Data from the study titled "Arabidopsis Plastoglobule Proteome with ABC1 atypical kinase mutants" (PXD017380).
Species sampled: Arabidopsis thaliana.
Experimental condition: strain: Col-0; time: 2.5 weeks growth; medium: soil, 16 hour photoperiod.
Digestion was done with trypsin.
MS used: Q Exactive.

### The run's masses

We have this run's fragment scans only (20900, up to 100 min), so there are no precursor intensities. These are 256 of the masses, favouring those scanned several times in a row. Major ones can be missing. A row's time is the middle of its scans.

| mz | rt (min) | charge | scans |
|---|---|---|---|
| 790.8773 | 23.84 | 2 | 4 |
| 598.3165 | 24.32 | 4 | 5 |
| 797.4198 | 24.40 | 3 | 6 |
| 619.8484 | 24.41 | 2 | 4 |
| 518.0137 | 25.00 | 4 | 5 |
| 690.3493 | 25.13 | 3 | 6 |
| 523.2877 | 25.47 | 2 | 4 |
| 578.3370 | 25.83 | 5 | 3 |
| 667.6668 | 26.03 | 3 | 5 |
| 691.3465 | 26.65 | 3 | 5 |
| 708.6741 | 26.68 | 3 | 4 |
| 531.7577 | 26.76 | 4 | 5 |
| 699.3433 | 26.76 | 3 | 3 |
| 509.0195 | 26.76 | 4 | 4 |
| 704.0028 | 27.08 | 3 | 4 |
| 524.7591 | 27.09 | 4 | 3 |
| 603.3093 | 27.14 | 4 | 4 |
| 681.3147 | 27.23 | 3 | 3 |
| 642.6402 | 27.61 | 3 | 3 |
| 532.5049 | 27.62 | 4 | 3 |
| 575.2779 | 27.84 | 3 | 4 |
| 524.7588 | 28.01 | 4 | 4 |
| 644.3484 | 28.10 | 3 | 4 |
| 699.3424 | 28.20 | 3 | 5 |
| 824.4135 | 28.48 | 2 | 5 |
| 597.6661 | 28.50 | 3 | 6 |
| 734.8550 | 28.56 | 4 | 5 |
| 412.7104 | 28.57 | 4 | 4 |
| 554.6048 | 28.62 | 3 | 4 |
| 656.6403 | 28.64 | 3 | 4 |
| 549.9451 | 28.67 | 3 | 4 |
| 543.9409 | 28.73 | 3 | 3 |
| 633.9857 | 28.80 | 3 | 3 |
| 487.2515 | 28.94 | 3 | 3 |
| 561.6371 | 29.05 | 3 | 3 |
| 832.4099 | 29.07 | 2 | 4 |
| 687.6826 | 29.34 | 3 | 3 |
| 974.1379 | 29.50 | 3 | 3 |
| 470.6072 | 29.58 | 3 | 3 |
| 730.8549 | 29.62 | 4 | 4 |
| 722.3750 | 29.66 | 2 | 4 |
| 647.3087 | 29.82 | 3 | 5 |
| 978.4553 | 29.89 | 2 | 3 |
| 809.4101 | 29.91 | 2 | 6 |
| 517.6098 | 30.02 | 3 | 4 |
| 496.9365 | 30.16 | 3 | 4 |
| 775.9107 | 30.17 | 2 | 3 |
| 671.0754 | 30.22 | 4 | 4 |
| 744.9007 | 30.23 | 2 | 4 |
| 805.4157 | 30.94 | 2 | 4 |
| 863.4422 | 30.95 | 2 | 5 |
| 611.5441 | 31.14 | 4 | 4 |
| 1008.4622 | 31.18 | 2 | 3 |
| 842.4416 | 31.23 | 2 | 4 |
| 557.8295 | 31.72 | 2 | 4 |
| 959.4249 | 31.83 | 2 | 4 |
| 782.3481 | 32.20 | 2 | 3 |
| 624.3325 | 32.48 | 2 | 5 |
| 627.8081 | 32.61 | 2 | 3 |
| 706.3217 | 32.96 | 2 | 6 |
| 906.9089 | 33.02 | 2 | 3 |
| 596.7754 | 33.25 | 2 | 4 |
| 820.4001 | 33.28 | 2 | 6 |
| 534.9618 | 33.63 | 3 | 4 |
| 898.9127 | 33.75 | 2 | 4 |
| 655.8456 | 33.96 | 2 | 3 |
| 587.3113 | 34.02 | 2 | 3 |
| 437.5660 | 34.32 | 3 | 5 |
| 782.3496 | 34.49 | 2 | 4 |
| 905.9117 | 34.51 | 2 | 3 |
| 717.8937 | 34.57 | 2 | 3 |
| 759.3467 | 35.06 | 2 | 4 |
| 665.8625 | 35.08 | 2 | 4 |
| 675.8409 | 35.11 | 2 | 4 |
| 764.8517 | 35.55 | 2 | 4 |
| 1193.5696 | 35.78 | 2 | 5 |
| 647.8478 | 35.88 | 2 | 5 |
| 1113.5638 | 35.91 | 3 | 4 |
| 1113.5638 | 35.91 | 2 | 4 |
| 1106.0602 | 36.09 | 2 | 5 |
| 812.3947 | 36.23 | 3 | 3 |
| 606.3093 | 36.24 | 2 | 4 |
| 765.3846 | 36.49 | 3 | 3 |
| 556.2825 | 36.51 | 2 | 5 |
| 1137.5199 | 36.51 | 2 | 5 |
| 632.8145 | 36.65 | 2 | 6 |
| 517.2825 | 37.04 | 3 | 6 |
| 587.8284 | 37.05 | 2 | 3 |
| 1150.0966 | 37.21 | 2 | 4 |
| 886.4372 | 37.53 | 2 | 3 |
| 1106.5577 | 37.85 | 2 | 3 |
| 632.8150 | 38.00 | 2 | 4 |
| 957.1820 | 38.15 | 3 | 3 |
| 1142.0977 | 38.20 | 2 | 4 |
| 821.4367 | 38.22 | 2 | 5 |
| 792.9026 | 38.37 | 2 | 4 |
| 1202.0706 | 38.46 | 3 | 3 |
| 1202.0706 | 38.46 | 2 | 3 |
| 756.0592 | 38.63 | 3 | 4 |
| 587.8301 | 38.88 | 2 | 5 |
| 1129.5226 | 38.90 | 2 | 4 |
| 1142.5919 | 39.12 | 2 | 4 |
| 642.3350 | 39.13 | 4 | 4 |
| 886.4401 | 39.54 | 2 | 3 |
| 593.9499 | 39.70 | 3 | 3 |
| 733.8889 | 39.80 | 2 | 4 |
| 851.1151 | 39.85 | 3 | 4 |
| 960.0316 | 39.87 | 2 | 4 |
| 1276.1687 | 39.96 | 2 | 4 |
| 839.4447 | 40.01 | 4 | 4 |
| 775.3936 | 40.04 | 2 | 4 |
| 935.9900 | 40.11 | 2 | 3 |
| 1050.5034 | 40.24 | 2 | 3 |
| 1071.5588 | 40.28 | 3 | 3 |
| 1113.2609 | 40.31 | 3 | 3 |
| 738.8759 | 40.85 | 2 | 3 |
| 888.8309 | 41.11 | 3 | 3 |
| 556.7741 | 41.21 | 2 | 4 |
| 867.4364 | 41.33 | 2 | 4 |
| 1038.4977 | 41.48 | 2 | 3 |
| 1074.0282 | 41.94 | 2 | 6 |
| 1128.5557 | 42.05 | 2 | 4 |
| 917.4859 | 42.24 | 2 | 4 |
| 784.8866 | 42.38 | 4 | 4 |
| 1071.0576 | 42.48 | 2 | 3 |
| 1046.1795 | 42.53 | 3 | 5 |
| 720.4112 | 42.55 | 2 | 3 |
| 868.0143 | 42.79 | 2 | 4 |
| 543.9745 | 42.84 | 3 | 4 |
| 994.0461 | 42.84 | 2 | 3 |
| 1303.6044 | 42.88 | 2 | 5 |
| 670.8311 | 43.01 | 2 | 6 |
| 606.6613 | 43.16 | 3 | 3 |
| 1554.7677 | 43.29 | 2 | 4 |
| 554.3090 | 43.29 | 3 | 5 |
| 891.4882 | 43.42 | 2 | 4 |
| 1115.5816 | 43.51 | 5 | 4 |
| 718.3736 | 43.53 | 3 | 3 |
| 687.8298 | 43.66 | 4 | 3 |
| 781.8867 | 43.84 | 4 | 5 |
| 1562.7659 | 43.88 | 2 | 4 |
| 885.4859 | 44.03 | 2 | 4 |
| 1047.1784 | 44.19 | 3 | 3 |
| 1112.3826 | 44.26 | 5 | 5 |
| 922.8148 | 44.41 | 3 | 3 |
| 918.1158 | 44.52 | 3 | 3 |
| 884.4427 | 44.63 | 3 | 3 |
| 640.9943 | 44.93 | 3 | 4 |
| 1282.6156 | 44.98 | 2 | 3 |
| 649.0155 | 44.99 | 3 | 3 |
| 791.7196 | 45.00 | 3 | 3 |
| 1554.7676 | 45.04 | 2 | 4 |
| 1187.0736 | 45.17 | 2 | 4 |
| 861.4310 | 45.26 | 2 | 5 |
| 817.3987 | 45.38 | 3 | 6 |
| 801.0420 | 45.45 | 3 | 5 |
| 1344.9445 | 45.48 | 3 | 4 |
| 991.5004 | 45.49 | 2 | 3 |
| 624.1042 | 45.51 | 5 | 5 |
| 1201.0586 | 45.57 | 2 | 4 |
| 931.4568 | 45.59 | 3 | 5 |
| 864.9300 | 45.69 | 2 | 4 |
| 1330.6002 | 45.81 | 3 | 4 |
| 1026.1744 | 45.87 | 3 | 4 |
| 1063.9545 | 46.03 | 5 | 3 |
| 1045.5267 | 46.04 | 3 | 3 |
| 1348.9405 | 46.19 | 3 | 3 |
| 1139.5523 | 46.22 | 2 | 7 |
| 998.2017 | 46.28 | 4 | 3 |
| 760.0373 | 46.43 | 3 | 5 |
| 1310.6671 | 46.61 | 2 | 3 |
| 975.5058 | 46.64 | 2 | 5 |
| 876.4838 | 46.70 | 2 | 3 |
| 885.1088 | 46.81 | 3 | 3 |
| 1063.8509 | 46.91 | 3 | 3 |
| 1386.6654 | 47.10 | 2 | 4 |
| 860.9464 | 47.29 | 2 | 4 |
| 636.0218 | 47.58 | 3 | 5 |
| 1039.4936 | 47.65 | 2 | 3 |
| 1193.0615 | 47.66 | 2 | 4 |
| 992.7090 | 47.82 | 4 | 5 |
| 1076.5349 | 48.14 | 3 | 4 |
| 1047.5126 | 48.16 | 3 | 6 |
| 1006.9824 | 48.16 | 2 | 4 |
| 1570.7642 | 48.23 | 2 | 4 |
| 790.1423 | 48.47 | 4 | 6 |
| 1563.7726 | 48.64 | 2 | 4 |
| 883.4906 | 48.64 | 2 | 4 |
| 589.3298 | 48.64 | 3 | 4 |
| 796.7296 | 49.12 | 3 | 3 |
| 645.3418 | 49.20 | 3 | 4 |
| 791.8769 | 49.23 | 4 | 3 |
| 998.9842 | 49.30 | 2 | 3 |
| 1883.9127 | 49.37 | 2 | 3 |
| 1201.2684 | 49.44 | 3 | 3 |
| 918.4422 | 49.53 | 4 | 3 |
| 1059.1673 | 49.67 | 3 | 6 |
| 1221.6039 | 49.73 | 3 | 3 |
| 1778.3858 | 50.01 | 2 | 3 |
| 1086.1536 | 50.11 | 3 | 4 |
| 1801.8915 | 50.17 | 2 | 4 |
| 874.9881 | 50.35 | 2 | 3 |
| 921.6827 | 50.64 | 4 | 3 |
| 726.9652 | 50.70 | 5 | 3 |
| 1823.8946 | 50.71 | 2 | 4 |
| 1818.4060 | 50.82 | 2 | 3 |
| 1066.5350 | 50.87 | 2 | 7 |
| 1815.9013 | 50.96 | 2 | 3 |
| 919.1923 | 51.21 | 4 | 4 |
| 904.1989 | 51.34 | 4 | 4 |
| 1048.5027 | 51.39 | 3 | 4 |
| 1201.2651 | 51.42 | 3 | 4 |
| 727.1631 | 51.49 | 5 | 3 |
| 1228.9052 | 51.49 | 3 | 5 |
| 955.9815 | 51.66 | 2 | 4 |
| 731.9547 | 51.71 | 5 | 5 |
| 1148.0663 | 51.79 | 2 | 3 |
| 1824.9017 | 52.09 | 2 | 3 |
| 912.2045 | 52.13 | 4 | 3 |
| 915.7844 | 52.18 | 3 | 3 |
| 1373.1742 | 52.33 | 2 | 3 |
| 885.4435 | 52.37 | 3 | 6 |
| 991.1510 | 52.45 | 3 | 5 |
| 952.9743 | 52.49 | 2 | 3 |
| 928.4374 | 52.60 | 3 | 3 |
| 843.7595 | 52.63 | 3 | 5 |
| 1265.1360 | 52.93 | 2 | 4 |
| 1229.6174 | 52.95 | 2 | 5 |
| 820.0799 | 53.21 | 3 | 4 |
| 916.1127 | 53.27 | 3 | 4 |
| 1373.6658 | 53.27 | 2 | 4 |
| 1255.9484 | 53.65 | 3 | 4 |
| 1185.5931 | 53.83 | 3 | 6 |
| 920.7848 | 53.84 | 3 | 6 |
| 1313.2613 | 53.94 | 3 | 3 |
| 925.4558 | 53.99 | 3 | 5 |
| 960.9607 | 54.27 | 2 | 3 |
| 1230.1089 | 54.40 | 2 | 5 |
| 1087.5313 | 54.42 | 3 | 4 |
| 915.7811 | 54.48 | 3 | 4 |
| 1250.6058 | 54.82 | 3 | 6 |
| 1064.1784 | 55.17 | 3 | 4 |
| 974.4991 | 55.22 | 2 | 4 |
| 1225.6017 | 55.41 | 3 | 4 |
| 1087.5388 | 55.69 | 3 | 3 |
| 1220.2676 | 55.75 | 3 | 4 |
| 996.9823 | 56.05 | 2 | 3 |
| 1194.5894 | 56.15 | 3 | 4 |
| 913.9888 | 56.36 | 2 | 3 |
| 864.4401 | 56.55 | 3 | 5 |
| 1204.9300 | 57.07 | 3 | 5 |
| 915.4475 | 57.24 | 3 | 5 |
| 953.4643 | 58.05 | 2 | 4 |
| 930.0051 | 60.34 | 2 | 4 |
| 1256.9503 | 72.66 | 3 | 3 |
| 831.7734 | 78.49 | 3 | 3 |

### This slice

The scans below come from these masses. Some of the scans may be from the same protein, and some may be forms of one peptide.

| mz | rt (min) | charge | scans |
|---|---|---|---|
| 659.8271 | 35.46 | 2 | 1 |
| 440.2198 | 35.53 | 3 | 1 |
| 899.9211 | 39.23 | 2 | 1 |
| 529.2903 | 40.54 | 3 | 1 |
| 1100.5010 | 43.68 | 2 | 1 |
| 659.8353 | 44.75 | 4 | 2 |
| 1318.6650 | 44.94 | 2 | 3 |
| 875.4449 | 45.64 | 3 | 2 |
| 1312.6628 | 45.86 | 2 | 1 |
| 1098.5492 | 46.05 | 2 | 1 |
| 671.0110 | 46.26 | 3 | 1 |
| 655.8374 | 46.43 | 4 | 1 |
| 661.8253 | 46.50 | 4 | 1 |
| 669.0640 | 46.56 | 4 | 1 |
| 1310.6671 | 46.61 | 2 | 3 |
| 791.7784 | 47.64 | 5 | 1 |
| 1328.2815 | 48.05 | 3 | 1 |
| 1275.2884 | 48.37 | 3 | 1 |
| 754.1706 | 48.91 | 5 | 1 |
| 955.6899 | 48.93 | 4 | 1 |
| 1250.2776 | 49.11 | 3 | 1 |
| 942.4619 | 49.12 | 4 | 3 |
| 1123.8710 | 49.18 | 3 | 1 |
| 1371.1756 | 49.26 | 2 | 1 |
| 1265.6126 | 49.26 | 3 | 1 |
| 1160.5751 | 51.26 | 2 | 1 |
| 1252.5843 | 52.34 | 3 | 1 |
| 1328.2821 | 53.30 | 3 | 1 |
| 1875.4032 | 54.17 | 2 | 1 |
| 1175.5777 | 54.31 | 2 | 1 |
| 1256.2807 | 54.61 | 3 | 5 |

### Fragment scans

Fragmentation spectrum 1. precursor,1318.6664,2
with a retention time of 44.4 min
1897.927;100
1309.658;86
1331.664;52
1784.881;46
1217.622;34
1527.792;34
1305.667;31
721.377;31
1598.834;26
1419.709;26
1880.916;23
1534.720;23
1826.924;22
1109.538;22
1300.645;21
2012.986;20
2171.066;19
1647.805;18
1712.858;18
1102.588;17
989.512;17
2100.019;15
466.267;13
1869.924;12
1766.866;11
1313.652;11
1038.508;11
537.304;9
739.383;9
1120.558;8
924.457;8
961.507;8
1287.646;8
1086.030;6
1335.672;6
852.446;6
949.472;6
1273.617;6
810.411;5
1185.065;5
Labelled peaks:
1897.927 → b18
1309.658 → prec-H2O²⁺
1331.664 → b12
1784.881 → y16
1217.622 → b11
1527.792 → b14
1305.667 → y12
721.377 → y6-H2O
1598.834 → b15
1419.709 → y13
1880.916 → b18-NH3
1534.720 → y14
1826.924 → b17
1109.538 → y10
2012.986 → y18
2171.066 → b20
1647.805 → y15
1712.858 → b16
1102.588 → b10
989.512 → b9
2100.019 → b19
466.267 → y4
1766.866 → y16-H2O
1313.652 → b12-H2O
1038.508 → y9
537.304 → y5
739.383 → y6
1120.558 → y20²⁺
924.457 → y8
961.507 → a9
1287.646 → y12-H2O
1086.030 → b20²⁺
852.446 → b8
949.472 → b18²⁺
810.411 → y7
1185.065 → y21²⁺
Peptide: GPLENLLDHLDNPVANNAW(ox)AFATK
Match probability: 90%
Could also be: none close

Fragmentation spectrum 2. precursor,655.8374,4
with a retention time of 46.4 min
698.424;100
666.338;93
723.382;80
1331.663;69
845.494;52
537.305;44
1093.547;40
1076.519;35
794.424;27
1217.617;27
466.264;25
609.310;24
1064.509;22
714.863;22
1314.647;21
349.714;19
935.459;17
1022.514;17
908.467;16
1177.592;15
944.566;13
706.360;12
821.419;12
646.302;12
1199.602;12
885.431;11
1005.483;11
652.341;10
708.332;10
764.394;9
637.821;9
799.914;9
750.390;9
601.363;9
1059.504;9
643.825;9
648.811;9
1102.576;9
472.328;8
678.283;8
Compared with scan 1, the neutral mass is about 16.00 Da lighter. Recurring here: that scan's b10, b11, b12, y4 and y5. Shifted by that mass: that scan's y6 to 723.382, y7 to 794.424, y8 to 908.467, y9 to 1022.514, y10 to 1093.547.
Labelled peaks:
666.338 → b12²⁺
723.382 → y6
1331.663 → b12
537.305 → y5
1093.547 → y10
1076.519 → y10-NH3
794.424 → y7
1217.617 → b11
466.264 → y4
609.310 → b11²⁺
714.863 → b13²⁺
1314.647 → b12-NH3
1022.514 → y9
908.467 → y8
706.360 → y6-NH3
1199.602 → b11-H2O
1005.483 → y9-NH3
764.394 → b14²⁺
799.914 → b15²⁺
1102.576 → b10
Peptide: GPLENLLDHLDNPVANNAWAFATK
Match probability: 90%
Could also be: none close

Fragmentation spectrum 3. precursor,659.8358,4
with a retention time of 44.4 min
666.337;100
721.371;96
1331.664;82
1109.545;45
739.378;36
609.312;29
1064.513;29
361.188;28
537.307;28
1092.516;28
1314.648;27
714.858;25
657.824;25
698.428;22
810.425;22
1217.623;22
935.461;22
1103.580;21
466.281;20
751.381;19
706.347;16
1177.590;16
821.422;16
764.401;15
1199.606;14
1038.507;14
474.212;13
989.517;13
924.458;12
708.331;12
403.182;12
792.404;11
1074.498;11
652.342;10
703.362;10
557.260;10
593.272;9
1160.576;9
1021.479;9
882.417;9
Labelled peaks:
666.337 → b12²⁺
721.371 → y6-H2O
1331.664 → b12
1109.545 → y10
739.378 → y6
609.312 → b11²⁺
361.188 → y6-H2O²⁺
537.307 → y5
1092.516 → y10-NH3
1314.648 → b12-NH3
714.858 → b13²⁺
657.824 → b12-NH3²⁺
810.425 → y7
1217.623 → b11
706.347 → b13-NH3²⁺
764.401 → b14²⁺
1199.606 → b11-H2O
1038.507 → y9
989.517 → b9
924.458 → y8
792.404 → y7-H2O
1021.479 → y9-NH3
Peptide: GPLENLLDHLDNPVANNAW(ox)AFATK
Match probability: 40%
Could also be: none close

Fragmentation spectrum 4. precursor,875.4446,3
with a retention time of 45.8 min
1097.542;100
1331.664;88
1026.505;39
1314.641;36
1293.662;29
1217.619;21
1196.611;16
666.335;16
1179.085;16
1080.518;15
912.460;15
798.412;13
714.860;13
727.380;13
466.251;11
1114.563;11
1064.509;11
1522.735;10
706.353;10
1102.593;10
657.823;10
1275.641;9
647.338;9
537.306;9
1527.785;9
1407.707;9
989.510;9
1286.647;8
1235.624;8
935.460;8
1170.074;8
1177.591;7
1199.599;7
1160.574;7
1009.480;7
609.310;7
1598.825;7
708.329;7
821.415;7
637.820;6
Relative to scan 2, this peptide measures about 3.99 Da heavier. Shared peaks include that scan's b10, b11, b11²⁺, b12, b12²⁺, b13²⁺ and y5. Moved by the same mass: that scan's y6 to 727.380, y7 to 798.412, y8 to 912.460, y9 to 1026.505, y10 to 1097.542.
Labelled peaks:
1097.542 → y10
1331.664 → b12
1026.505 → y9
1314.641 → b12-NH3
1293.662 → y12
1217.619 → b11
1196.611 → y11
666.335 → b12²⁺
1179.085 → y21²⁺
1080.518 → y10-NH3
912.460 → y8
798.412 → y7
714.860 → b13²⁺
727.380 → y6
1114.563 → y20²⁺
1522.735 → y14
706.353 → b13-NH3²⁺
1102.593 → b10
657.823 → b12-NH3²⁺
647.338 → y12²⁺
537.306 → y5
1527.785 → b14
1407.707 → y13
989.510 → b9
1235.624 → y22²⁺
1170.074 → y21-H2O²⁺
1009.480 → y9-NH3
609.310 → b11²⁺
1598.825 → b15
Peptide: GPLENLLDHLDNPVANNAW(kyn)AFATK
Match probability: 90%
Could also be: none close

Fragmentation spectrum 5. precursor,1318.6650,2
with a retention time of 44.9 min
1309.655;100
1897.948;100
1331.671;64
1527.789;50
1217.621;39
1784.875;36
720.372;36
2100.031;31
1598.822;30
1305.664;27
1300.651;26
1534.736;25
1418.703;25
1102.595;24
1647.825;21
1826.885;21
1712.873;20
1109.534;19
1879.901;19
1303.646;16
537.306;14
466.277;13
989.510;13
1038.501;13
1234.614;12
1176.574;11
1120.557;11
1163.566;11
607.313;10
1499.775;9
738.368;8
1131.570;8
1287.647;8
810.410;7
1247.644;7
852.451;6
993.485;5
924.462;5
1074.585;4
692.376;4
Same precursor as scan 1. Shared peaks include that scan's y8, y9, y10, y12, y14, y15, y16 and y20²⁺.
Labelled peaks:
1309.655 → prec-H2O²⁺
1897.948 → b18
1331.671 → b12
1527.789 → b14
1217.621 → b11
1784.875 → y16
2100.031 → b19
1598.822 → b15
1305.664 → y12
1534.736 → y14
1102.595 → b10
1647.825 → y15
1712.873 → b16
1109.534 → y10
537.306 → y5
989.510 → b9
1038.501 → y9
1176.574 → y21-NH3²⁺
1120.557 → y20²⁺
607.313 → b6-NH3
1287.647 → y12-H2O
810.410 → y7
852.451 → b8
924.462 → y8
Peptide: GPLENLLDHLDNPVANNAW(ox)AFATK
Match probability: 90%
Could also be: none close

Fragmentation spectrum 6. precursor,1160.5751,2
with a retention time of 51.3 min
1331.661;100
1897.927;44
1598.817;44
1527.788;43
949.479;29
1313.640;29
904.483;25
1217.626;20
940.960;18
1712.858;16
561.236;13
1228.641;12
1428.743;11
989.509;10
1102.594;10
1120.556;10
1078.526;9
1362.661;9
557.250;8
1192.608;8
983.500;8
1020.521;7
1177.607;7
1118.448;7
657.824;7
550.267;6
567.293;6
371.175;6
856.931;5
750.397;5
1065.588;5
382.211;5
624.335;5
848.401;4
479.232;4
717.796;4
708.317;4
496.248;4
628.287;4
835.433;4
Against scan 2, this peptide measures about 300.18 Da lighter. Recurring here: that scan's b10, b11 and b12.
Labelled peaks:
1331.661 → b12
1897.927 → b18
1598.817 → b15
1527.788 → b14
949.479 → b18²⁺
1313.640 → b12-H2O
1217.626 → b11
940.960 → b18-NH3²⁺
1712.858 → b16
989.509 → b9
1102.594 → b10
657.824 → b12-NH3²⁺
567.293 → internal PVANNA
856.931 → b16²⁺
382.211 → internal NPVA
624.335 → b6
835.433 → b8-NH3
Peptide: GPLENLLDHLDNPVANNAWAF
Match probability: 90%
Could also be: none close

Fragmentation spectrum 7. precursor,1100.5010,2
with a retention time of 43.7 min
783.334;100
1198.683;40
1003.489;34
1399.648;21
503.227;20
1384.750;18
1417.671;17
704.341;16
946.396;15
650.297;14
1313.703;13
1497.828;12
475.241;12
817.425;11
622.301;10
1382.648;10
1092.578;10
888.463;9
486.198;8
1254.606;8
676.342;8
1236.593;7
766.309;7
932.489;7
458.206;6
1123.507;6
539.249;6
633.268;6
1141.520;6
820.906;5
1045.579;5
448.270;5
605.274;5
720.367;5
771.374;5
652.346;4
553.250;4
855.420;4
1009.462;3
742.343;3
Labelled peaks:
783.334 → y7
1399.648 → b14-H2O
503.227 → internal PGGQY
1417.671 → b14
946.396 → y8
650.297 → internal PGGQYF
1254.606 → b13
1236.593 → b13-H2O
766.309 → y7-NH3
1123.507 → b12-H2O
1141.520 → b12
855.420 → b9
1009.462 → b11-NH3
Peptide: INGLDGVGEGNDLYPGGQYFD
Match probability: 60%
Could also be: none close

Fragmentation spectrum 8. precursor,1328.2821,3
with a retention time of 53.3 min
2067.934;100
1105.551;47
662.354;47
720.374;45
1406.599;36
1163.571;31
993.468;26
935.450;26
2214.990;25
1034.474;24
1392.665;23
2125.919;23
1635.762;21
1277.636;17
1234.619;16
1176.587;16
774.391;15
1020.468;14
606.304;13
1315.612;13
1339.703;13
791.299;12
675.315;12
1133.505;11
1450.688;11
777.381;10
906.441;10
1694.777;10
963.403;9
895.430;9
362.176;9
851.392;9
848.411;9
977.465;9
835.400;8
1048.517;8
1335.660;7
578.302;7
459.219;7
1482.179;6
Labelled peaks:
2067.934 → y20
1105.551 → y11
662.354 → y6
935.450 → y9
2214.990 → y21
1034.474 → y20²⁺
1392.665 → y14
1635.762 → y16
1277.636 → y13
1176.587 → y12
774.391 → b7-H2O
606.304 → b5
675.315 → b6-H2O
777.381 → y7
362.176 → b3
848.411 → y8
1048.517 → y10
459.219 → b4
Peptide: (fo)-YLGPFSVQTPSYLTGEFPGDYGWDTAGLSADPEAFAK
Match probability: 30%
Could also be: YLGPFS(fo)VQTPSYLTGEFPGDYGWDTAGLSADPEAFAK, 5%
Too few site-determining ions to place the modification firmly.

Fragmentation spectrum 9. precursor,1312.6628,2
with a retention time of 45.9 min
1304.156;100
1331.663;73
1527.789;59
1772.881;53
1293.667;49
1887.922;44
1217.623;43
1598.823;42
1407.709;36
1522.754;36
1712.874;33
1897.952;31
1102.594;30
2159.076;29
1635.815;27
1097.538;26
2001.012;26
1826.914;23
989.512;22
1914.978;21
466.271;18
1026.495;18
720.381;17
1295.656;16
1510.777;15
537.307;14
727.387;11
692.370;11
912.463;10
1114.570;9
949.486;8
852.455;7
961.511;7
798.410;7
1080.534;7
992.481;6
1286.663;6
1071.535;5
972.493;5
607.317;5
Same neutral mass as scan 4, at another charge and at about the same time. Shared peaks include scan 4's y7, y8, y9, y10, y12, y13, y14 and y20²⁺.
Labelled peaks:
1304.156 → prec-NH3²⁺
1331.663 → b12
1527.789 → b14
1772.881 → y16
1293.667 → y12
1887.922 → y17
1217.623 → b11
1598.823 → b15
1407.709 → y13
1522.754 → y14
1712.874 → b16
1897.952 → b18
1102.594 → b10
2159.076 → b20
1635.815 → y15
1097.538 → y10
2001.012 → y18
1826.914 → b17
989.512 → b9
466.271 → y4
1026.495 → y9
1510.777 → b14-NH3
537.307 → y5
727.387 → y6
912.463 → y8
1114.570 → y20²⁺
949.486 → b18²⁺
852.455 → b8
961.511 → a9
798.410 → y7
1080.534 → y10-NH3
992.481 → y18-NH3²⁺
1071.535 → b20-NH3²⁺
972.493 → b9-NH3
607.317 → b6-NH3
Peptide: GPLENLLDHLDNPVANNAW(kyn)AFATK
Match probability: 90%
Could also be: none close

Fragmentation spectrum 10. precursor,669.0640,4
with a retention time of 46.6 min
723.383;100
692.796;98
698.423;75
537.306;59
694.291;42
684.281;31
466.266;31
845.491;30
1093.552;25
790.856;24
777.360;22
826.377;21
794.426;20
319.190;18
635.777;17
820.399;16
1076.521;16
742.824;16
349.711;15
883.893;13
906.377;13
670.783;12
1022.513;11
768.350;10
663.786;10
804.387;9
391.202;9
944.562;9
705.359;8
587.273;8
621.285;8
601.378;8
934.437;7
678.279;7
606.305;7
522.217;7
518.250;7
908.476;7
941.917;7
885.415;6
Labelled peaks:
723.383 → y6
692.796 → b12²⁺
537.306 → y5
684.281 → b12-NH3²⁺
466.266 → y4
1093.552 → y10
790.856 → b14²⁺
826.377 → b15²⁺
794.426 → y7
635.777 → b11²⁺
1076.521 → y10-NH3
1022.513 → y9
391.202 → internal AFAT
908.476 → y8
Peptide: GPLENLLDHLDNPVANNAWAFATK with an iron(III) ion in place of three protons (+52.911 Da) (unlocalised)
Match probability: 40%
Could also be: none close

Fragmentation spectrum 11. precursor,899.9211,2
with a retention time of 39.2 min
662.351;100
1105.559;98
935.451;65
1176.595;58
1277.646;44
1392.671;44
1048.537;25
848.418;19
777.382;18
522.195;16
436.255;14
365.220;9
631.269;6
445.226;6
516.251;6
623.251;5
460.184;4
Labelled peaks:
662.351 → y6
1105.559 → y11
935.451 → y9
1176.595 → y12
1277.646 → y13
1392.671 → y14
1048.537 → y10
848.418 → y8
777.382 → y7
522.195 → b4
436.255 → y4
365.220 → y3
516.251 → internal PEAFA
623.251 → b5
460.184 → internal GWDT
Peptide: YGWDTAGLSADPEAFAK
Match probability: 99%
Could also be: none close

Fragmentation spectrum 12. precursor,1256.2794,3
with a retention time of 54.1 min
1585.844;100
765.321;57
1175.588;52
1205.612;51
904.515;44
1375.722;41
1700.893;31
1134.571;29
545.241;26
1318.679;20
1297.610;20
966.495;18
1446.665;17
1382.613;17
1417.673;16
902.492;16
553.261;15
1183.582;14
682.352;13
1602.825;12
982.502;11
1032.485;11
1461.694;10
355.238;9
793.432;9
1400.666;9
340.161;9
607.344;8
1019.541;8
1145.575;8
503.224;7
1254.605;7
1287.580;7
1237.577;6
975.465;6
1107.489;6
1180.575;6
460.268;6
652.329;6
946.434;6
Labelled peaks:
1585.844 → y15
1175.588 → y22²⁺
1205.612 → y11
904.515 → y8
1375.722 → y13
1700.893 → y16
1134.571 → y10
1318.679 → y12
1417.673 → b14
553.261 → b6-NH3
355.238 → internal LGLA
793.432 → y15²⁺
340.161 → internal PGGQ
607.344 → y5
1019.541 → y9
503.224 → internal PGGQY
1254.605 → b13
1237.577 → b13-NH3
1180.575 → y34³⁺
460.268 → y4
652.329 → b7-NH3
Peptide: INGLDGVGEGNDLYPGGQYFDPLGLADDPVTFAELK
Match probability: 90%
Could also be: none close

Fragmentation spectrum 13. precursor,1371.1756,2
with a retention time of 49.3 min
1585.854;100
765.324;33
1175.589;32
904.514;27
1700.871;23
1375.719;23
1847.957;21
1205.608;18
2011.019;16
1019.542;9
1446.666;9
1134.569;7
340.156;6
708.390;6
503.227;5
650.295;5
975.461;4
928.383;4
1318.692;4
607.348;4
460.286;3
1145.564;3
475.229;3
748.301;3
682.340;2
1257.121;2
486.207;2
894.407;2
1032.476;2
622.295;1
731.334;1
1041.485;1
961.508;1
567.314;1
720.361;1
Against scan 12, the neutral mass is about 1025.48 Da lighter. Recurring here: that scan's y9, y10, y11, y12, y13, y15, y16 and y22²⁺.
Labelled peaks:
1585.854 → y15
1175.589 → y22²⁺
904.514 → y8
1700.871 → y16
1375.719 → y13
1847.957 → y17
1205.608 → y11
2011.019 → y18
1019.542 → y9
1134.569 → y10
708.390 → y6
503.227 → internal PGGQY
650.295 → internal PGGQYF
1318.692 → y12
607.348 → y5
1257.121 → y23²⁺
894.407 → b8
731.334 → b7
1041.485 → b9
567.314 → internal PLGLAD
Peptide: DLYPGGQYFDPLGLADDPVTFAELK
Match probability: 99%
Could also be: none close

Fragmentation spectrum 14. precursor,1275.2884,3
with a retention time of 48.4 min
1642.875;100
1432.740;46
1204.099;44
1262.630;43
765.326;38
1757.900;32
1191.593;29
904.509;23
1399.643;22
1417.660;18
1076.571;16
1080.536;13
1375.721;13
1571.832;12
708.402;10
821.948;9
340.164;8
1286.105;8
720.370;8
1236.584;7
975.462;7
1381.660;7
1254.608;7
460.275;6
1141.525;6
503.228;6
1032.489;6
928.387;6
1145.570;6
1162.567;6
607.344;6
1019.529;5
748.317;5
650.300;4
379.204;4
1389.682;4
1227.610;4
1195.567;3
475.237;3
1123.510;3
Labelled peaks:
1642.875 → y15
1432.740 → y13
1204.099 → y22²⁺
1262.630 → y11
1757.900 → y16
1191.593 → y10
904.509 → y8
1399.643 → b14-H2O
1417.660 → b14
1076.571 → y9
1375.721 → y12
708.402 → y6
821.948 → y15²⁺
340.164 → internal PGGQ
1236.584 → b13-H2O
1254.608 → b13
460.275 → y4
1141.525 → b12
503.228 → internal PGGQY
607.344 → y5
650.300 → internal PGGQYF
1195.567 → y22-NH3²⁺
1123.510 → b12-H2O
Peptide: INGLDGVGEGNDLYPGGQYFDPLGLADD(cam)PVTFAELK
Match probability: 35%
Could also be: INGLDGVGEGNDLYPGGQYFDPLGLAD(cam)DPVTFAELK, 5%
Too few site-determining ions to place the modification firmly.

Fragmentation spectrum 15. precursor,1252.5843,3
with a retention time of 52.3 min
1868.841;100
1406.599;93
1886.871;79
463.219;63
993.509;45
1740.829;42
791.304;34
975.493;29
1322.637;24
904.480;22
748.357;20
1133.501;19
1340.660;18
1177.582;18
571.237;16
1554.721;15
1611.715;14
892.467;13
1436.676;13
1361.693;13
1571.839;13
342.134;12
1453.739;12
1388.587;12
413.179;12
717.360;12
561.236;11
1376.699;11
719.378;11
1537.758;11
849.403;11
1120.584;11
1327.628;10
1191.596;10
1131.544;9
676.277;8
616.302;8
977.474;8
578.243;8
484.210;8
Labelled peaks:
463.219 → y4
993.509 → b9
1740.829 → b16
975.493 → b9-H2O
1322.637 → b12-H2O
1340.660 → b12
1177.582 → b11
892.467 → b8
1453.739 → b13
1537.758 → b14-NH3
849.403 → y8
676.277 → internal PGDYGW
977.474 → y10
578.243 → y5
Peptide: YLGPFSVQTPSYLTGEFPGDYGWDTAGLSADPEAF
Match probability: 90%
Could also be: none close

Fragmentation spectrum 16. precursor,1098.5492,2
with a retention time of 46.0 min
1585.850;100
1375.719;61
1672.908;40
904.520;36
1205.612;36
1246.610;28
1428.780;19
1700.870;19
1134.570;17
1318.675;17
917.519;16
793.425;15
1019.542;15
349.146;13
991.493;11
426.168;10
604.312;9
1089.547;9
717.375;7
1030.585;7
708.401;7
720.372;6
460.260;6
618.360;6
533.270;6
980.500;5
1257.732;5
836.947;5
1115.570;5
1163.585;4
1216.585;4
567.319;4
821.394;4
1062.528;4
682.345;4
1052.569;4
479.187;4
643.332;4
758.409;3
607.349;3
Compared with scan 13, this peptide measures about 545.25 Da lighter. The peaks in common include scan 13's y8, y9, y10, y11, y12, y13, y15 and y16. Moved by the same mass: scan 13's b8 to 349.146 (b3 here).
Labelled peaks:
1585.850 → y15
1375.719 → y13
904.520 → y8
1205.612 → y11
1700.870 → y16
1134.570 → y10
1318.675 → y12
793.425 → y15²⁺
1019.542 → y9
349.146 → b3
991.493 → b9
426.168 → internal YFD
1089.547 → prec-H2O²⁺
708.401 → y6
567.319 → internal PLGLAD
821.394 → b7
1062.528 → b10
479.187 → b4-NH3
607.349 → y5
Peptide: GQYFDPLGLADDPVTFAELK
Match probability: 99%
Could also be: none close

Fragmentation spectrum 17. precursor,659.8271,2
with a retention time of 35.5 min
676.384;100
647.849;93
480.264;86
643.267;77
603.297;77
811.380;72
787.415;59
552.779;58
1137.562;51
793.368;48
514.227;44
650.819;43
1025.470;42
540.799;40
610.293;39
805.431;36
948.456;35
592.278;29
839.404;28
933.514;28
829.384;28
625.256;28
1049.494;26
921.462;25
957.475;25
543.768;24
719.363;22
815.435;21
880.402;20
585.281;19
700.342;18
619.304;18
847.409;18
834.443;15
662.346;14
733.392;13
Labelled peaks:
676.384 → y5
480.264 → y3
643.267 → b5
787.415 → y6-H2O
514.227 → b4
650.819 → prec-H2O²⁺
1025.470 → b8
540.799 → y8²⁺
610.293 → y9²⁺
805.431 → y6
839.404 → b7
933.514 → y7
625.256 → b5-H2O
Peptide: VDFKEPVWFK with an aluminium ion in place of three protons (+23.958 Da) (unlocalised)
Match probability: 90%
Could also be: none close

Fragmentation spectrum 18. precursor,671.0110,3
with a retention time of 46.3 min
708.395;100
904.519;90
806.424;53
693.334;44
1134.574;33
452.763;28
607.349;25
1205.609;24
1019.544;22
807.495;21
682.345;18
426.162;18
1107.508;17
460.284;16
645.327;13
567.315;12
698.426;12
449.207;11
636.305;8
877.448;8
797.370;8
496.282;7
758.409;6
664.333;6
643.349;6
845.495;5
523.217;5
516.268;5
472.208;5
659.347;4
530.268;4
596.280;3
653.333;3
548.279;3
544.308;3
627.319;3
Compared with scan 16, the neutral mass is about 185.07 Da lighter. The peaks in common include scan 16's y5, y6, y8, y9, y10 and y11. Moved by the same mass: that scan's b9 to 806.424 (b7 here), b10 to 877.448 (b8 here).
Labelled peaks:
708.395 → y6
904.519 → y8
806.424 → b7
693.334 → b6
1134.574 → y10
452.763 → y8²⁺
607.349 → y5
1205.609 → y11
1019.544 → y9
426.162 → b3
1107.508 → b10
460.284 → y4
645.327 → internal PVTFAE
567.315 → internal PLGLAD
449.207 → internal TFAE
636.305 → b5
877.448 → b8
523.217 → b4
Peptide: YFDPLGLADDPVTFAELK
Match probability: 99%
Could also be: none close

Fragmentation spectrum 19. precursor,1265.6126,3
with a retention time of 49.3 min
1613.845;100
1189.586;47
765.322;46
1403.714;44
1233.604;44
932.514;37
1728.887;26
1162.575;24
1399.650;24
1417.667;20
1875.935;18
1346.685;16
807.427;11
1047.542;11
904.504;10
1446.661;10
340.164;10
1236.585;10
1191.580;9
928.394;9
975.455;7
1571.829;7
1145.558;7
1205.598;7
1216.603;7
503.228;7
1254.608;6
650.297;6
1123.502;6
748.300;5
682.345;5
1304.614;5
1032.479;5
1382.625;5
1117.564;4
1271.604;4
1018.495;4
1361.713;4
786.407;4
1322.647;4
Labelled peaks:
1613.845 → y15
1189.586 → y22²⁺
1403.714 → y13
1233.604 → y11
932.514 → y8
1728.887 → y16
1162.575 → y10
1399.650 → b14-H2O
1417.667 → b14
1875.935 → y17
1346.685 → y12
807.427 → y15²⁺
1047.542 → y9
340.164 → internal PGGQ
1236.585 → b13-H2O
503.228 → internal PGGQY
1254.608 → b13
650.297 → internal PGGQYF
1123.502 → b12-H2O
Peptide: INGLDGVGEGNDLYPGGQYFDPLGLADDPVT(fo)FAELK
Match probability: 35%
Could also be: none close

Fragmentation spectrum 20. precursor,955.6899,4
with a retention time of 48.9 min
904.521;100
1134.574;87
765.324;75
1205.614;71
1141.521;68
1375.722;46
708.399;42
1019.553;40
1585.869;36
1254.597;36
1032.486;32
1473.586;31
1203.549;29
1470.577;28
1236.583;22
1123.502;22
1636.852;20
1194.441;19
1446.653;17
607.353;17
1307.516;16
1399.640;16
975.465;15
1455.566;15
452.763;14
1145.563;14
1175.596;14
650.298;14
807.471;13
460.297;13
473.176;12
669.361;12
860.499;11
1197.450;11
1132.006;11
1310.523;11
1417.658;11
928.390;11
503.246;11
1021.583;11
Labelled peaks:
904.521 → y8
1134.574 → y10
1205.614 → y11
1375.722 → y13
708.399 → y6
1019.553 → y9
1585.869 → y15
1470.577 → b14
1194.441 → b12
607.353 → y5
1307.516 → b13
452.763 → y8²⁺
1175.596 → y22²⁺
650.298 → internal PGGQYF
807.471 → y7
669.361 → b7
Peptide: INGLDGVGEGNDLYPGGQYFDPLGLADDPVTFAELK plus an iron(III) ion in place of three protons (+52.911 Da), site not determined
Match probability: 40%
Could also be: none close

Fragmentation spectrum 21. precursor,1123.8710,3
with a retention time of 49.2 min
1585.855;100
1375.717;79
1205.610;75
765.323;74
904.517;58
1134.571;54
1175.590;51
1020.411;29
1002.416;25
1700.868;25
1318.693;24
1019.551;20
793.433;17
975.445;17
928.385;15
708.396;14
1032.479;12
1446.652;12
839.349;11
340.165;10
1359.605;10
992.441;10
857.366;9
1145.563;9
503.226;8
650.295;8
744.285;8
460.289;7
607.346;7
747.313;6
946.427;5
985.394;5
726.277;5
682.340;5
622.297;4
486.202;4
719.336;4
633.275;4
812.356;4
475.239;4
Relative to scan 12, the neutral mass is about 397.23 Da lighter. The peaks in common include scan 12's y10, y11, y12, y13, y15, y15²⁺, y16 and y22²⁺. Shifted by that mass: scan 12's b13 to 857.366 (b9 here).
Labelled peaks:
1585.855 → y15
1375.717 → y13
1205.610 → y11
904.517 → y8
1134.571 → y10
1175.590 → y22²⁺
1002.416 → b10-H2O
1700.868 → y16
1318.693 → y12
1019.551 → y9
793.433 → y15²⁺
708.396 → y6
839.349 → b9-H2O
340.165 → internal PGGQ
1359.605 → b14
857.366 → b9
503.226 → internal PGGQY
650.295 → internal PGGQYF
744.285 → b8
607.346 → y5
726.277 → b8-H2O
Peptide: DGVGEGNDLYPGGQYFDPLGLADDPVTFAELK
Match probability: 90%
Could also be: none close

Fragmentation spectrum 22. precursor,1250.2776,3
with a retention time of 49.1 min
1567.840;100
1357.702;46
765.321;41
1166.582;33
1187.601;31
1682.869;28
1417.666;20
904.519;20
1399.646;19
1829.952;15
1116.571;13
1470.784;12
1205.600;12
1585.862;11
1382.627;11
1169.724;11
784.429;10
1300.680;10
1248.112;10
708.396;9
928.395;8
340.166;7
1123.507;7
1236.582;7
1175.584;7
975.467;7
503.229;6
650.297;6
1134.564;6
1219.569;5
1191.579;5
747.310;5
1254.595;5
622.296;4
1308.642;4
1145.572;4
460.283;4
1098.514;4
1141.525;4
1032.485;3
Labelled peaks: none
Peptide: no reliable match

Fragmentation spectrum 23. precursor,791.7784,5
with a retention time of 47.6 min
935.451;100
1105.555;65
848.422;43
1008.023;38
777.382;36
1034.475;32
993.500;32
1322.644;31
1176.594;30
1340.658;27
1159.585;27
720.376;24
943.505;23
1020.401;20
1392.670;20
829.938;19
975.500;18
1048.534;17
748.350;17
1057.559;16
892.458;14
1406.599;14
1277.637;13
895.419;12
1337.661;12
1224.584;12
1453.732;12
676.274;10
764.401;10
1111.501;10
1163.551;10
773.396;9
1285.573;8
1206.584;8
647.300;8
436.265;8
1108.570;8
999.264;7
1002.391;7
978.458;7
Relative to scan 15, this peptide measures about 199.12 Da heavier. Recurring here: that scan's b8, b9, b12 and b13. Moved by the same mass: that scan's y5 to 777.382 (y7 here), y8 to 1048.534 (y10 here), y10 to 1176.594 (y12 here).
Labelled peaks:
935.451 → y9
1105.555 → y11
848.422 → y8
777.382 → y7
1034.475 → y20²⁺
993.500 → b9
1322.644 → b12-H2O
1176.594 → y12
1340.658 → b12
1159.585 → b11-H2O
1392.670 → y14
975.500 → b9-H2O
1048.534 → y10
892.458 → b8
1277.637 → y13
1453.732 → b13
676.274 → internal PGDYGW
764.401 → b7
Peptide: YLGPFSVQTPSYLTGEFPGDYGWDTAGLSADPEAFAK
Match probability: 90%
Could also be: none close

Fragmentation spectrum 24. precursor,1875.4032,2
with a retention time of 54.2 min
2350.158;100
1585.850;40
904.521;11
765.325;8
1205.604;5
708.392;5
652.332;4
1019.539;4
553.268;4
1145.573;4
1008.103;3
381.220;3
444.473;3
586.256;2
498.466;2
Labelled peaks:
2350.158 → y22
1585.850 → y15
904.521 → y8
1205.604 → y11
708.392 → y6
652.332 → b7
1019.539 → y9
553.268 → b6
381.220 → b4
Peptide: IN(-nh3)GLDGVGEGNDLYPGGQYFDPLGLADDPVTFAELK
Match probability: 35%
Could also be: none close

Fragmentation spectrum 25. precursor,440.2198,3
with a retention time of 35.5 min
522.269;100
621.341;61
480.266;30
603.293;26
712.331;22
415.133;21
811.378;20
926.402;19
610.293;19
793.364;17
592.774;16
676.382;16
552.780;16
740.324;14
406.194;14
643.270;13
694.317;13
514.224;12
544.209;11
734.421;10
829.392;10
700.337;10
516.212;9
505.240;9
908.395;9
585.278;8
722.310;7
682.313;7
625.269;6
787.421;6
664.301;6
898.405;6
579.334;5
The same neutral mass as scan 17, at another charge and at about the same time. A modification may sit on another residue here, which would move the fragments between the two sites. Recurring here: that scan's b5, y3, y5 and y9²⁺.
Labelled peaks:
480.266 → y3
712.331 → a6
811.378 → y6-H2O
610.293 → y9²⁺
676.382 → y5
552.780 → y8²⁺
740.324 → b6
406.194 → y6-H2O²⁺
643.270 → b5
829.392 → y6
722.310 → b6-H2O
579.334 → y4
Peptide: VDFKEPVWFK plus an aluminium ion in place of three protons (+23.958 Da), site not determined
Match probability: 90%
Could also be: none close

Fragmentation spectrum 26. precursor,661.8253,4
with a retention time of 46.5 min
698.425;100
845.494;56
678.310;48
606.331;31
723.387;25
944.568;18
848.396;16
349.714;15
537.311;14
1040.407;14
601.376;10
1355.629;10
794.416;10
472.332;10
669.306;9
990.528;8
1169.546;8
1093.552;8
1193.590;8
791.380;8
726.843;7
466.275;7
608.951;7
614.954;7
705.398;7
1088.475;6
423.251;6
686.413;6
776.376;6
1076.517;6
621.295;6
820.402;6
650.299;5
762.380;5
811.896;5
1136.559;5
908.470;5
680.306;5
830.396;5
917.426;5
Labelled peaks:
678.310 → b12²⁺
723.387 → y6
537.311 → y5
1355.629 → b12
794.416 → y7
669.306 → b12-H2O²⁺
1093.552 → y10
726.843 → b13²⁺
466.275 → y4
776.376 → b14²⁺
1076.517 → y10-NH3
621.295 → b11²⁺
811.896 → b15²⁺
908.470 → y8
917.426 → b17-NH3²⁺
Peptide: GPLENLLDHLDNPVANNAWAFATK + an aluminium ion in place of three protons (+23.958 Da) (site open)
Match probability: 40%
Could also be: none close

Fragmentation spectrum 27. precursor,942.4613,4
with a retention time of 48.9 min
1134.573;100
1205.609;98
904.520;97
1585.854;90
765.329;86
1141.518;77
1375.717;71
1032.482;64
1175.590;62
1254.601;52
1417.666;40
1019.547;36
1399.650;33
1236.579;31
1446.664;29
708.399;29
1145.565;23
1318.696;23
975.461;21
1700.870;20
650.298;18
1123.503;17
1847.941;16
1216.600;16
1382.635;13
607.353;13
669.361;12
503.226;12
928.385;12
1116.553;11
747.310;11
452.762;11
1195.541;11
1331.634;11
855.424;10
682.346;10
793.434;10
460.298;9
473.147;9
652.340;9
The same neutral mass as scan 12, in a different charge state, but 5 min earlier. The peaks in common include that scan's y10, y11, y12, y13, y15, y15²⁺, y16 and y22²⁺.
Labelled peaks:
1134.573 → y10
1205.609 → y11
904.520 → y8
1585.854 → y15
1141.518 → b12
1375.717 → y13
1175.590 → y22²⁺
1254.601 → b13
1417.666 → b14
1019.547 → y9
1399.650 → b14-H2O
708.399 → y6
1318.696 → y12
1700.870 → y16
650.298 → internal PGGQYF
1123.503 → b12-H2O
1847.941 → y17
607.353 → y5
669.361 → b7
503.226 → internal PGGQY
1116.553 → y10-H2O
452.762 → y8²⁺
855.424 → b9
793.434 → y15²⁺
652.340 → b7-NH3
Peptide: INGLDGVGEGNDLYPGGQYFDPLGLADDPVTFAELK
Match probability: 90%
Could also be: none close

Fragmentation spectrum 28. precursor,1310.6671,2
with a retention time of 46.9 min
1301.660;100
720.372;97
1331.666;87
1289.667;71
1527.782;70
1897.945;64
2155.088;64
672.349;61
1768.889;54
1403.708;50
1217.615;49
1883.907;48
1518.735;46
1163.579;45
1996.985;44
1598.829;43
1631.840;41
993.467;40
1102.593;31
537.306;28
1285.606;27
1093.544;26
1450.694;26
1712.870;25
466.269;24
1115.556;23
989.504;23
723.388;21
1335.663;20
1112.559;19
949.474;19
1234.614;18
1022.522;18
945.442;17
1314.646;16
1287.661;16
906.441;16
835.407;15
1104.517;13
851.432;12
The same neutral mass as scan 2, in a different charge state and at about the same time. The peaks in common include that scan's b10, b11, b12, y4, y5, y6, y9 and y10.
Labelled peaks:
1301.660 → prec-H2O²⁺
1331.666 → b12
1289.667 → y12
1527.782 → b14
1897.945 → b18
2155.088 → b20
1768.889 → y16
1403.708 → y13
1217.615 → b11
1883.907 → y17
1518.735 → y14
1996.985 → y18
1598.829 → b15
1631.840 → y15
1102.593 → b10
537.306 → y5
1093.544 → y10
1712.870 → b16
466.269 → y4
989.504 → b9
723.388 → y6
1112.559 → y20²⁺
949.474 → b18²⁺
1022.522 → y9
1314.646 → b12-NH3
835.407 → b8-NH3
Peptide: GPLENLLDHLDNPVANNAWAFATK
Match probability: 99%
Could also be: none close

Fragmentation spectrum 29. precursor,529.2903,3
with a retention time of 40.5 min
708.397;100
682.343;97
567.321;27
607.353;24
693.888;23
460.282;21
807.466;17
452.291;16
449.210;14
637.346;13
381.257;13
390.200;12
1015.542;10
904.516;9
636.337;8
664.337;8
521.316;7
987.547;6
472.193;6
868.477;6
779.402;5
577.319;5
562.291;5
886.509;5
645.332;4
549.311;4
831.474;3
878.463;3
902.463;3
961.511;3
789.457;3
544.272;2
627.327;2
Against scan 18, this peptide measures about 425.16 Da lighter. The peaks in common include scan 18's y4, y5, y6 and y8. Shifted by that mass: that scan's b7 to 381.257 (b4 here), b8 to 452.291 (b5 here), b10 to 682.343 (b7 here).
Labelled peaks:
708.397 → y6
682.343 → b7
567.321 → b6
607.353 → y5
460.282 → y4
807.466 → y7
452.291 → b5
449.210 → internal TFAE
381.257 → b4
904.516 → y8
664.337 → b7-H2O
779.402 → b8
886.509 → y8-H2O
645.332 → internal PVTFAE
549.311 → b6-H2O
878.463 → b9
961.511 → b10-H2O
789.457 → y7-H2O
Peptide: PLGLADDPVTFAELK
Match probability: 99%
Could also be: none close

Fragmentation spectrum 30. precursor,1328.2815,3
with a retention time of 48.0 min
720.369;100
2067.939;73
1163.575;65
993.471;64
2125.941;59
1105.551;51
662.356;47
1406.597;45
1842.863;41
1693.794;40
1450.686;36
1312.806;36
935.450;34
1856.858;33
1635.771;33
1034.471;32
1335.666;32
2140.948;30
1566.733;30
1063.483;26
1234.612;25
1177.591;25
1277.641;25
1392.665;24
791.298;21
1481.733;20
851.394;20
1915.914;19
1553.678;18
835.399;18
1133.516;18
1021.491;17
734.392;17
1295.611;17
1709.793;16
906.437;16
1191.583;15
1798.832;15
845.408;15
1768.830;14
Labelled peaks:
2067.939 → y20
1105.551 → y11
662.356 → y6
935.450 → y9
1635.771 → y16
1034.471 → y20²⁺
1277.641 → y13
1392.665 → y14
1481.733 → b13
1915.914 → b17
1021.491 → b9
1798.832 → y17
1768.830 → b16
Peptide: (fo)-YLGPFSVQTPSYLTGEFPGDYGWDTAGLSADPEAFAK
Match probability: 20%
Could also be: YLGPFS(fo)VQTPSYLTGEFPGDYGWDTAGLSADPEAFAK, 10%; YLGPFSVQT(fo)PSYLTGEFPGDYGWDTAGLSADPEAFAK, 5%
Too few site-determining ions to place the modification firmly.

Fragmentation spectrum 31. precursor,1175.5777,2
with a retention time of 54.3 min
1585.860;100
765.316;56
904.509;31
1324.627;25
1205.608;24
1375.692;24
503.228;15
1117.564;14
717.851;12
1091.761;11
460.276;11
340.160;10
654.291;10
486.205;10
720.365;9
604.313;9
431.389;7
Relative to scan 16, the neutral mass is about 154.06 Da heavier. Recurring here: that scan's y8, y11, y13 and y15.
Labelled peaks:
1585.860 → y15
765.316 → b7
904.509 → y8
1205.608 → y11
1375.692 → y13
503.228 → b5
460.276 → y4
340.160 → b4
486.205 → b5-NH3
Peptide: PGGQYFDPLGLADDPVTFAELK
Match probability: 90%
Could also be: none close

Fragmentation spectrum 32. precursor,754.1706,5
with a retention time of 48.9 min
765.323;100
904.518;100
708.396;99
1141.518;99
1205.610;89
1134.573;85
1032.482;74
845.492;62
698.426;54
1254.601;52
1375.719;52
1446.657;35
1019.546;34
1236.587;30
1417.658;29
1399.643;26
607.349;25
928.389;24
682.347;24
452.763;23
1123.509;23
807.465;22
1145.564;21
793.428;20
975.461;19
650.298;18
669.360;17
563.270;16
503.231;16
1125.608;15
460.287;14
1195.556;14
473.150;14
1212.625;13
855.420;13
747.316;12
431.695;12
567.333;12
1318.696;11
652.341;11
The same neutral mass as scan 12, in a different charge state, but 5 min earlier. The peaks in common include scan 12's y5, y8, y9, y10, y11, y12, y13 and y15²⁺.
Labelled peaks:
904.518 → y8
708.396 → y6
1141.518 → b12
1205.610 → y11
1134.573 → y10
1254.601 → b13
1375.719 → y13
1019.546 → y9
1236.587 → b13-H2O
1417.658 → b14
1399.643 → b14-H2O
607.349 → y5
452.763 → y8²⁺
1123.509 → b12-H2O
807.465 → y7
793.428 → y15²⁺
650.298 → internal PGGQYF
669.360 → b7
503.231 → internal PGGQY
855.420 → b9
1318.696 → y12
Peptide: INGLDGVGEGNDLYPGGQYFDPLGLADDPVTFAELK
Match probability: 90%
Could also be: none close

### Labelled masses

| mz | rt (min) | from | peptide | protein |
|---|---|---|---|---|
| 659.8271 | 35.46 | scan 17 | VDFKEPVWFK plus an aluminium ion in place of three protons (+23.958 Da), site not determined | LHCB3 |
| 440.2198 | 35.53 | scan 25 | VDFKEPVWFK + an aluminium ion in place of three protons (+23.958 Da) (site open) | LHCB3 |
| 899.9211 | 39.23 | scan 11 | YGWDTAGLSADPEAFAK | LHCB3 |
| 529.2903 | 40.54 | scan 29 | PLGLADDPVTFAELK | LHCB3 |
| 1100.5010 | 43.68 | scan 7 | INGLDGVGEGNDLYPGGQYFD (uncertain) | LHCB3, if the peptide is right |
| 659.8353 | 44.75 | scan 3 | GPLENLLDHLDNPVANNAW(ox)AFATK (only a guess) | LHCB3, if the peptide is right |
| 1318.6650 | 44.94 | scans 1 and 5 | GPLENLLDHLDNPVANNAW(ox)AFATK | LHCB3 |
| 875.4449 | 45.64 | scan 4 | GPLENLLDHLDNPVANNAW(kyn)AFATK | LHCB3 |
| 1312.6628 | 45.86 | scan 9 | GPLENLLDHLDNPVANNAW(kyn)AFATK | LHCB3 |
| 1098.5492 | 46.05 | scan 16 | GQYFDPLGLADDPVTFAELK | LHCB3 |
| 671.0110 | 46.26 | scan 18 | YFDPLGLADDPVTFAELK | LHCB3 |
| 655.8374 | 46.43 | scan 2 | GPLENLLDHLDNPVANNAWAFATK | LHCB3 |
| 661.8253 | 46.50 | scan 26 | GPLENLLDHLDNPVANNAWAFATK and an aluminium ion in place of three protons (+23.958 Da), position not fixed by the fragments (only a guess) | LHCB3, if the peptide is right |
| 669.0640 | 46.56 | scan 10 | GPLENLLDHLDNPVANNAWAFATK and an iron(III) ion in place of three protons (+52.911 Da), position not fixed by the fragments (only a guess) | LHCB3, if the peptide is right |
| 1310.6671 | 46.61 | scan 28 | GPLENLLDHLDNPVANNAWAFATK | LHCB3 |
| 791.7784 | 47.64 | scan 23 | YLGPFSVQTPSYLTGEFPGDYGWDTAGLSADPEAFAK | LHCB3 |
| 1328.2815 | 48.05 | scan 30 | (fo)-YLGPFSVQTPSYLTGEFPGDYGWDTAGLSADPEAFAK (only a guess) | LHCB3, if the peptide is right |
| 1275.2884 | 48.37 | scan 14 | INGLDGVGEGNDLYPGGQYFDPLGLADD(cam)PVTFAELK (only a guess) | LHCB3, if the peptide is right |
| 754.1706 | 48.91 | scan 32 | INGLDGVGEGNDLYPGGQYFDPLGLADDPVTFAELK | LHCB3 |
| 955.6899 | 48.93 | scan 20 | INGLDGVGEGNDLYPGGQYFDPLGLADDPVTFAELK with an iron(III) ion in place of three protons (+52.911 Da) (unlocalised) (only a guess) | LHCB3, if the peptide is right |
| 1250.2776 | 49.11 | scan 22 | not assigned | - |
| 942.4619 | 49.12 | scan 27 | INGLDGVGEGNDLYPGGQYFDPLGLADDPVTFAELK | LHCB3 |
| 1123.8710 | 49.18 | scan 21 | DGVGEGNDLYPGGQYFDPLGLADDPVTFAELK | LHCB3 |
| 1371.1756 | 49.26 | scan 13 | DLYPGGQYFDPLGLADDPVTFAELK | LHCB3 |
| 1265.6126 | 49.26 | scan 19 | INGLDGVGEGNDLYPGGQYFDPLGLADDPVT(fo)FAELK (only a guess) | LHCB3, if the peptide is right |
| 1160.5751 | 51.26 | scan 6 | GPLENLLDHLDNPVANNAWAF | LHCB3 |
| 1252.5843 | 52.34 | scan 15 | YLGPFSVQTPSYLTGEFPGDYGWDTAGLSADPEAF | LHCB3 |
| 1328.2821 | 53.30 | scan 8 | (fo)-YLGPFSVQTPSYLTGEFPGDYGWDTAGLSADPEAFAK (only a guess) | LHCB3, if the peptide is right |
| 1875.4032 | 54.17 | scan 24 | IN(-nh3)GLDGVGEGNDLYPGGQYFDPLGLADDPVTFAELK (only a guess) | LHCB3, if the peptide is right |
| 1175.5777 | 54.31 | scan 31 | PGGQYFDPLGLADDPVTFAELK | LHCB3 |
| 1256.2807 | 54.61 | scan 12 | INGLDGVGEGNDLYPGGQYFDPLGLADDPVTFAELK | LHCB3 |

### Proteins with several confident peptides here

- Scans 1, 2, 4, 5, 6, 9, 11, 12, 13, 15, 16, 17, 18, 21, 23, 25, 27, 28, 29, 31 and 32: 13 peptides of Chlorophyll a-b binding protein 3, chloroplastic (LHCB3, Q9S7M0). These scans cover residues 55-91, 122-131, 175-210 and 237-260 of its 265 residues. Scans 3, 7, 8, 10, 14, 19, 20, 24, 26 and 30 may belong here too.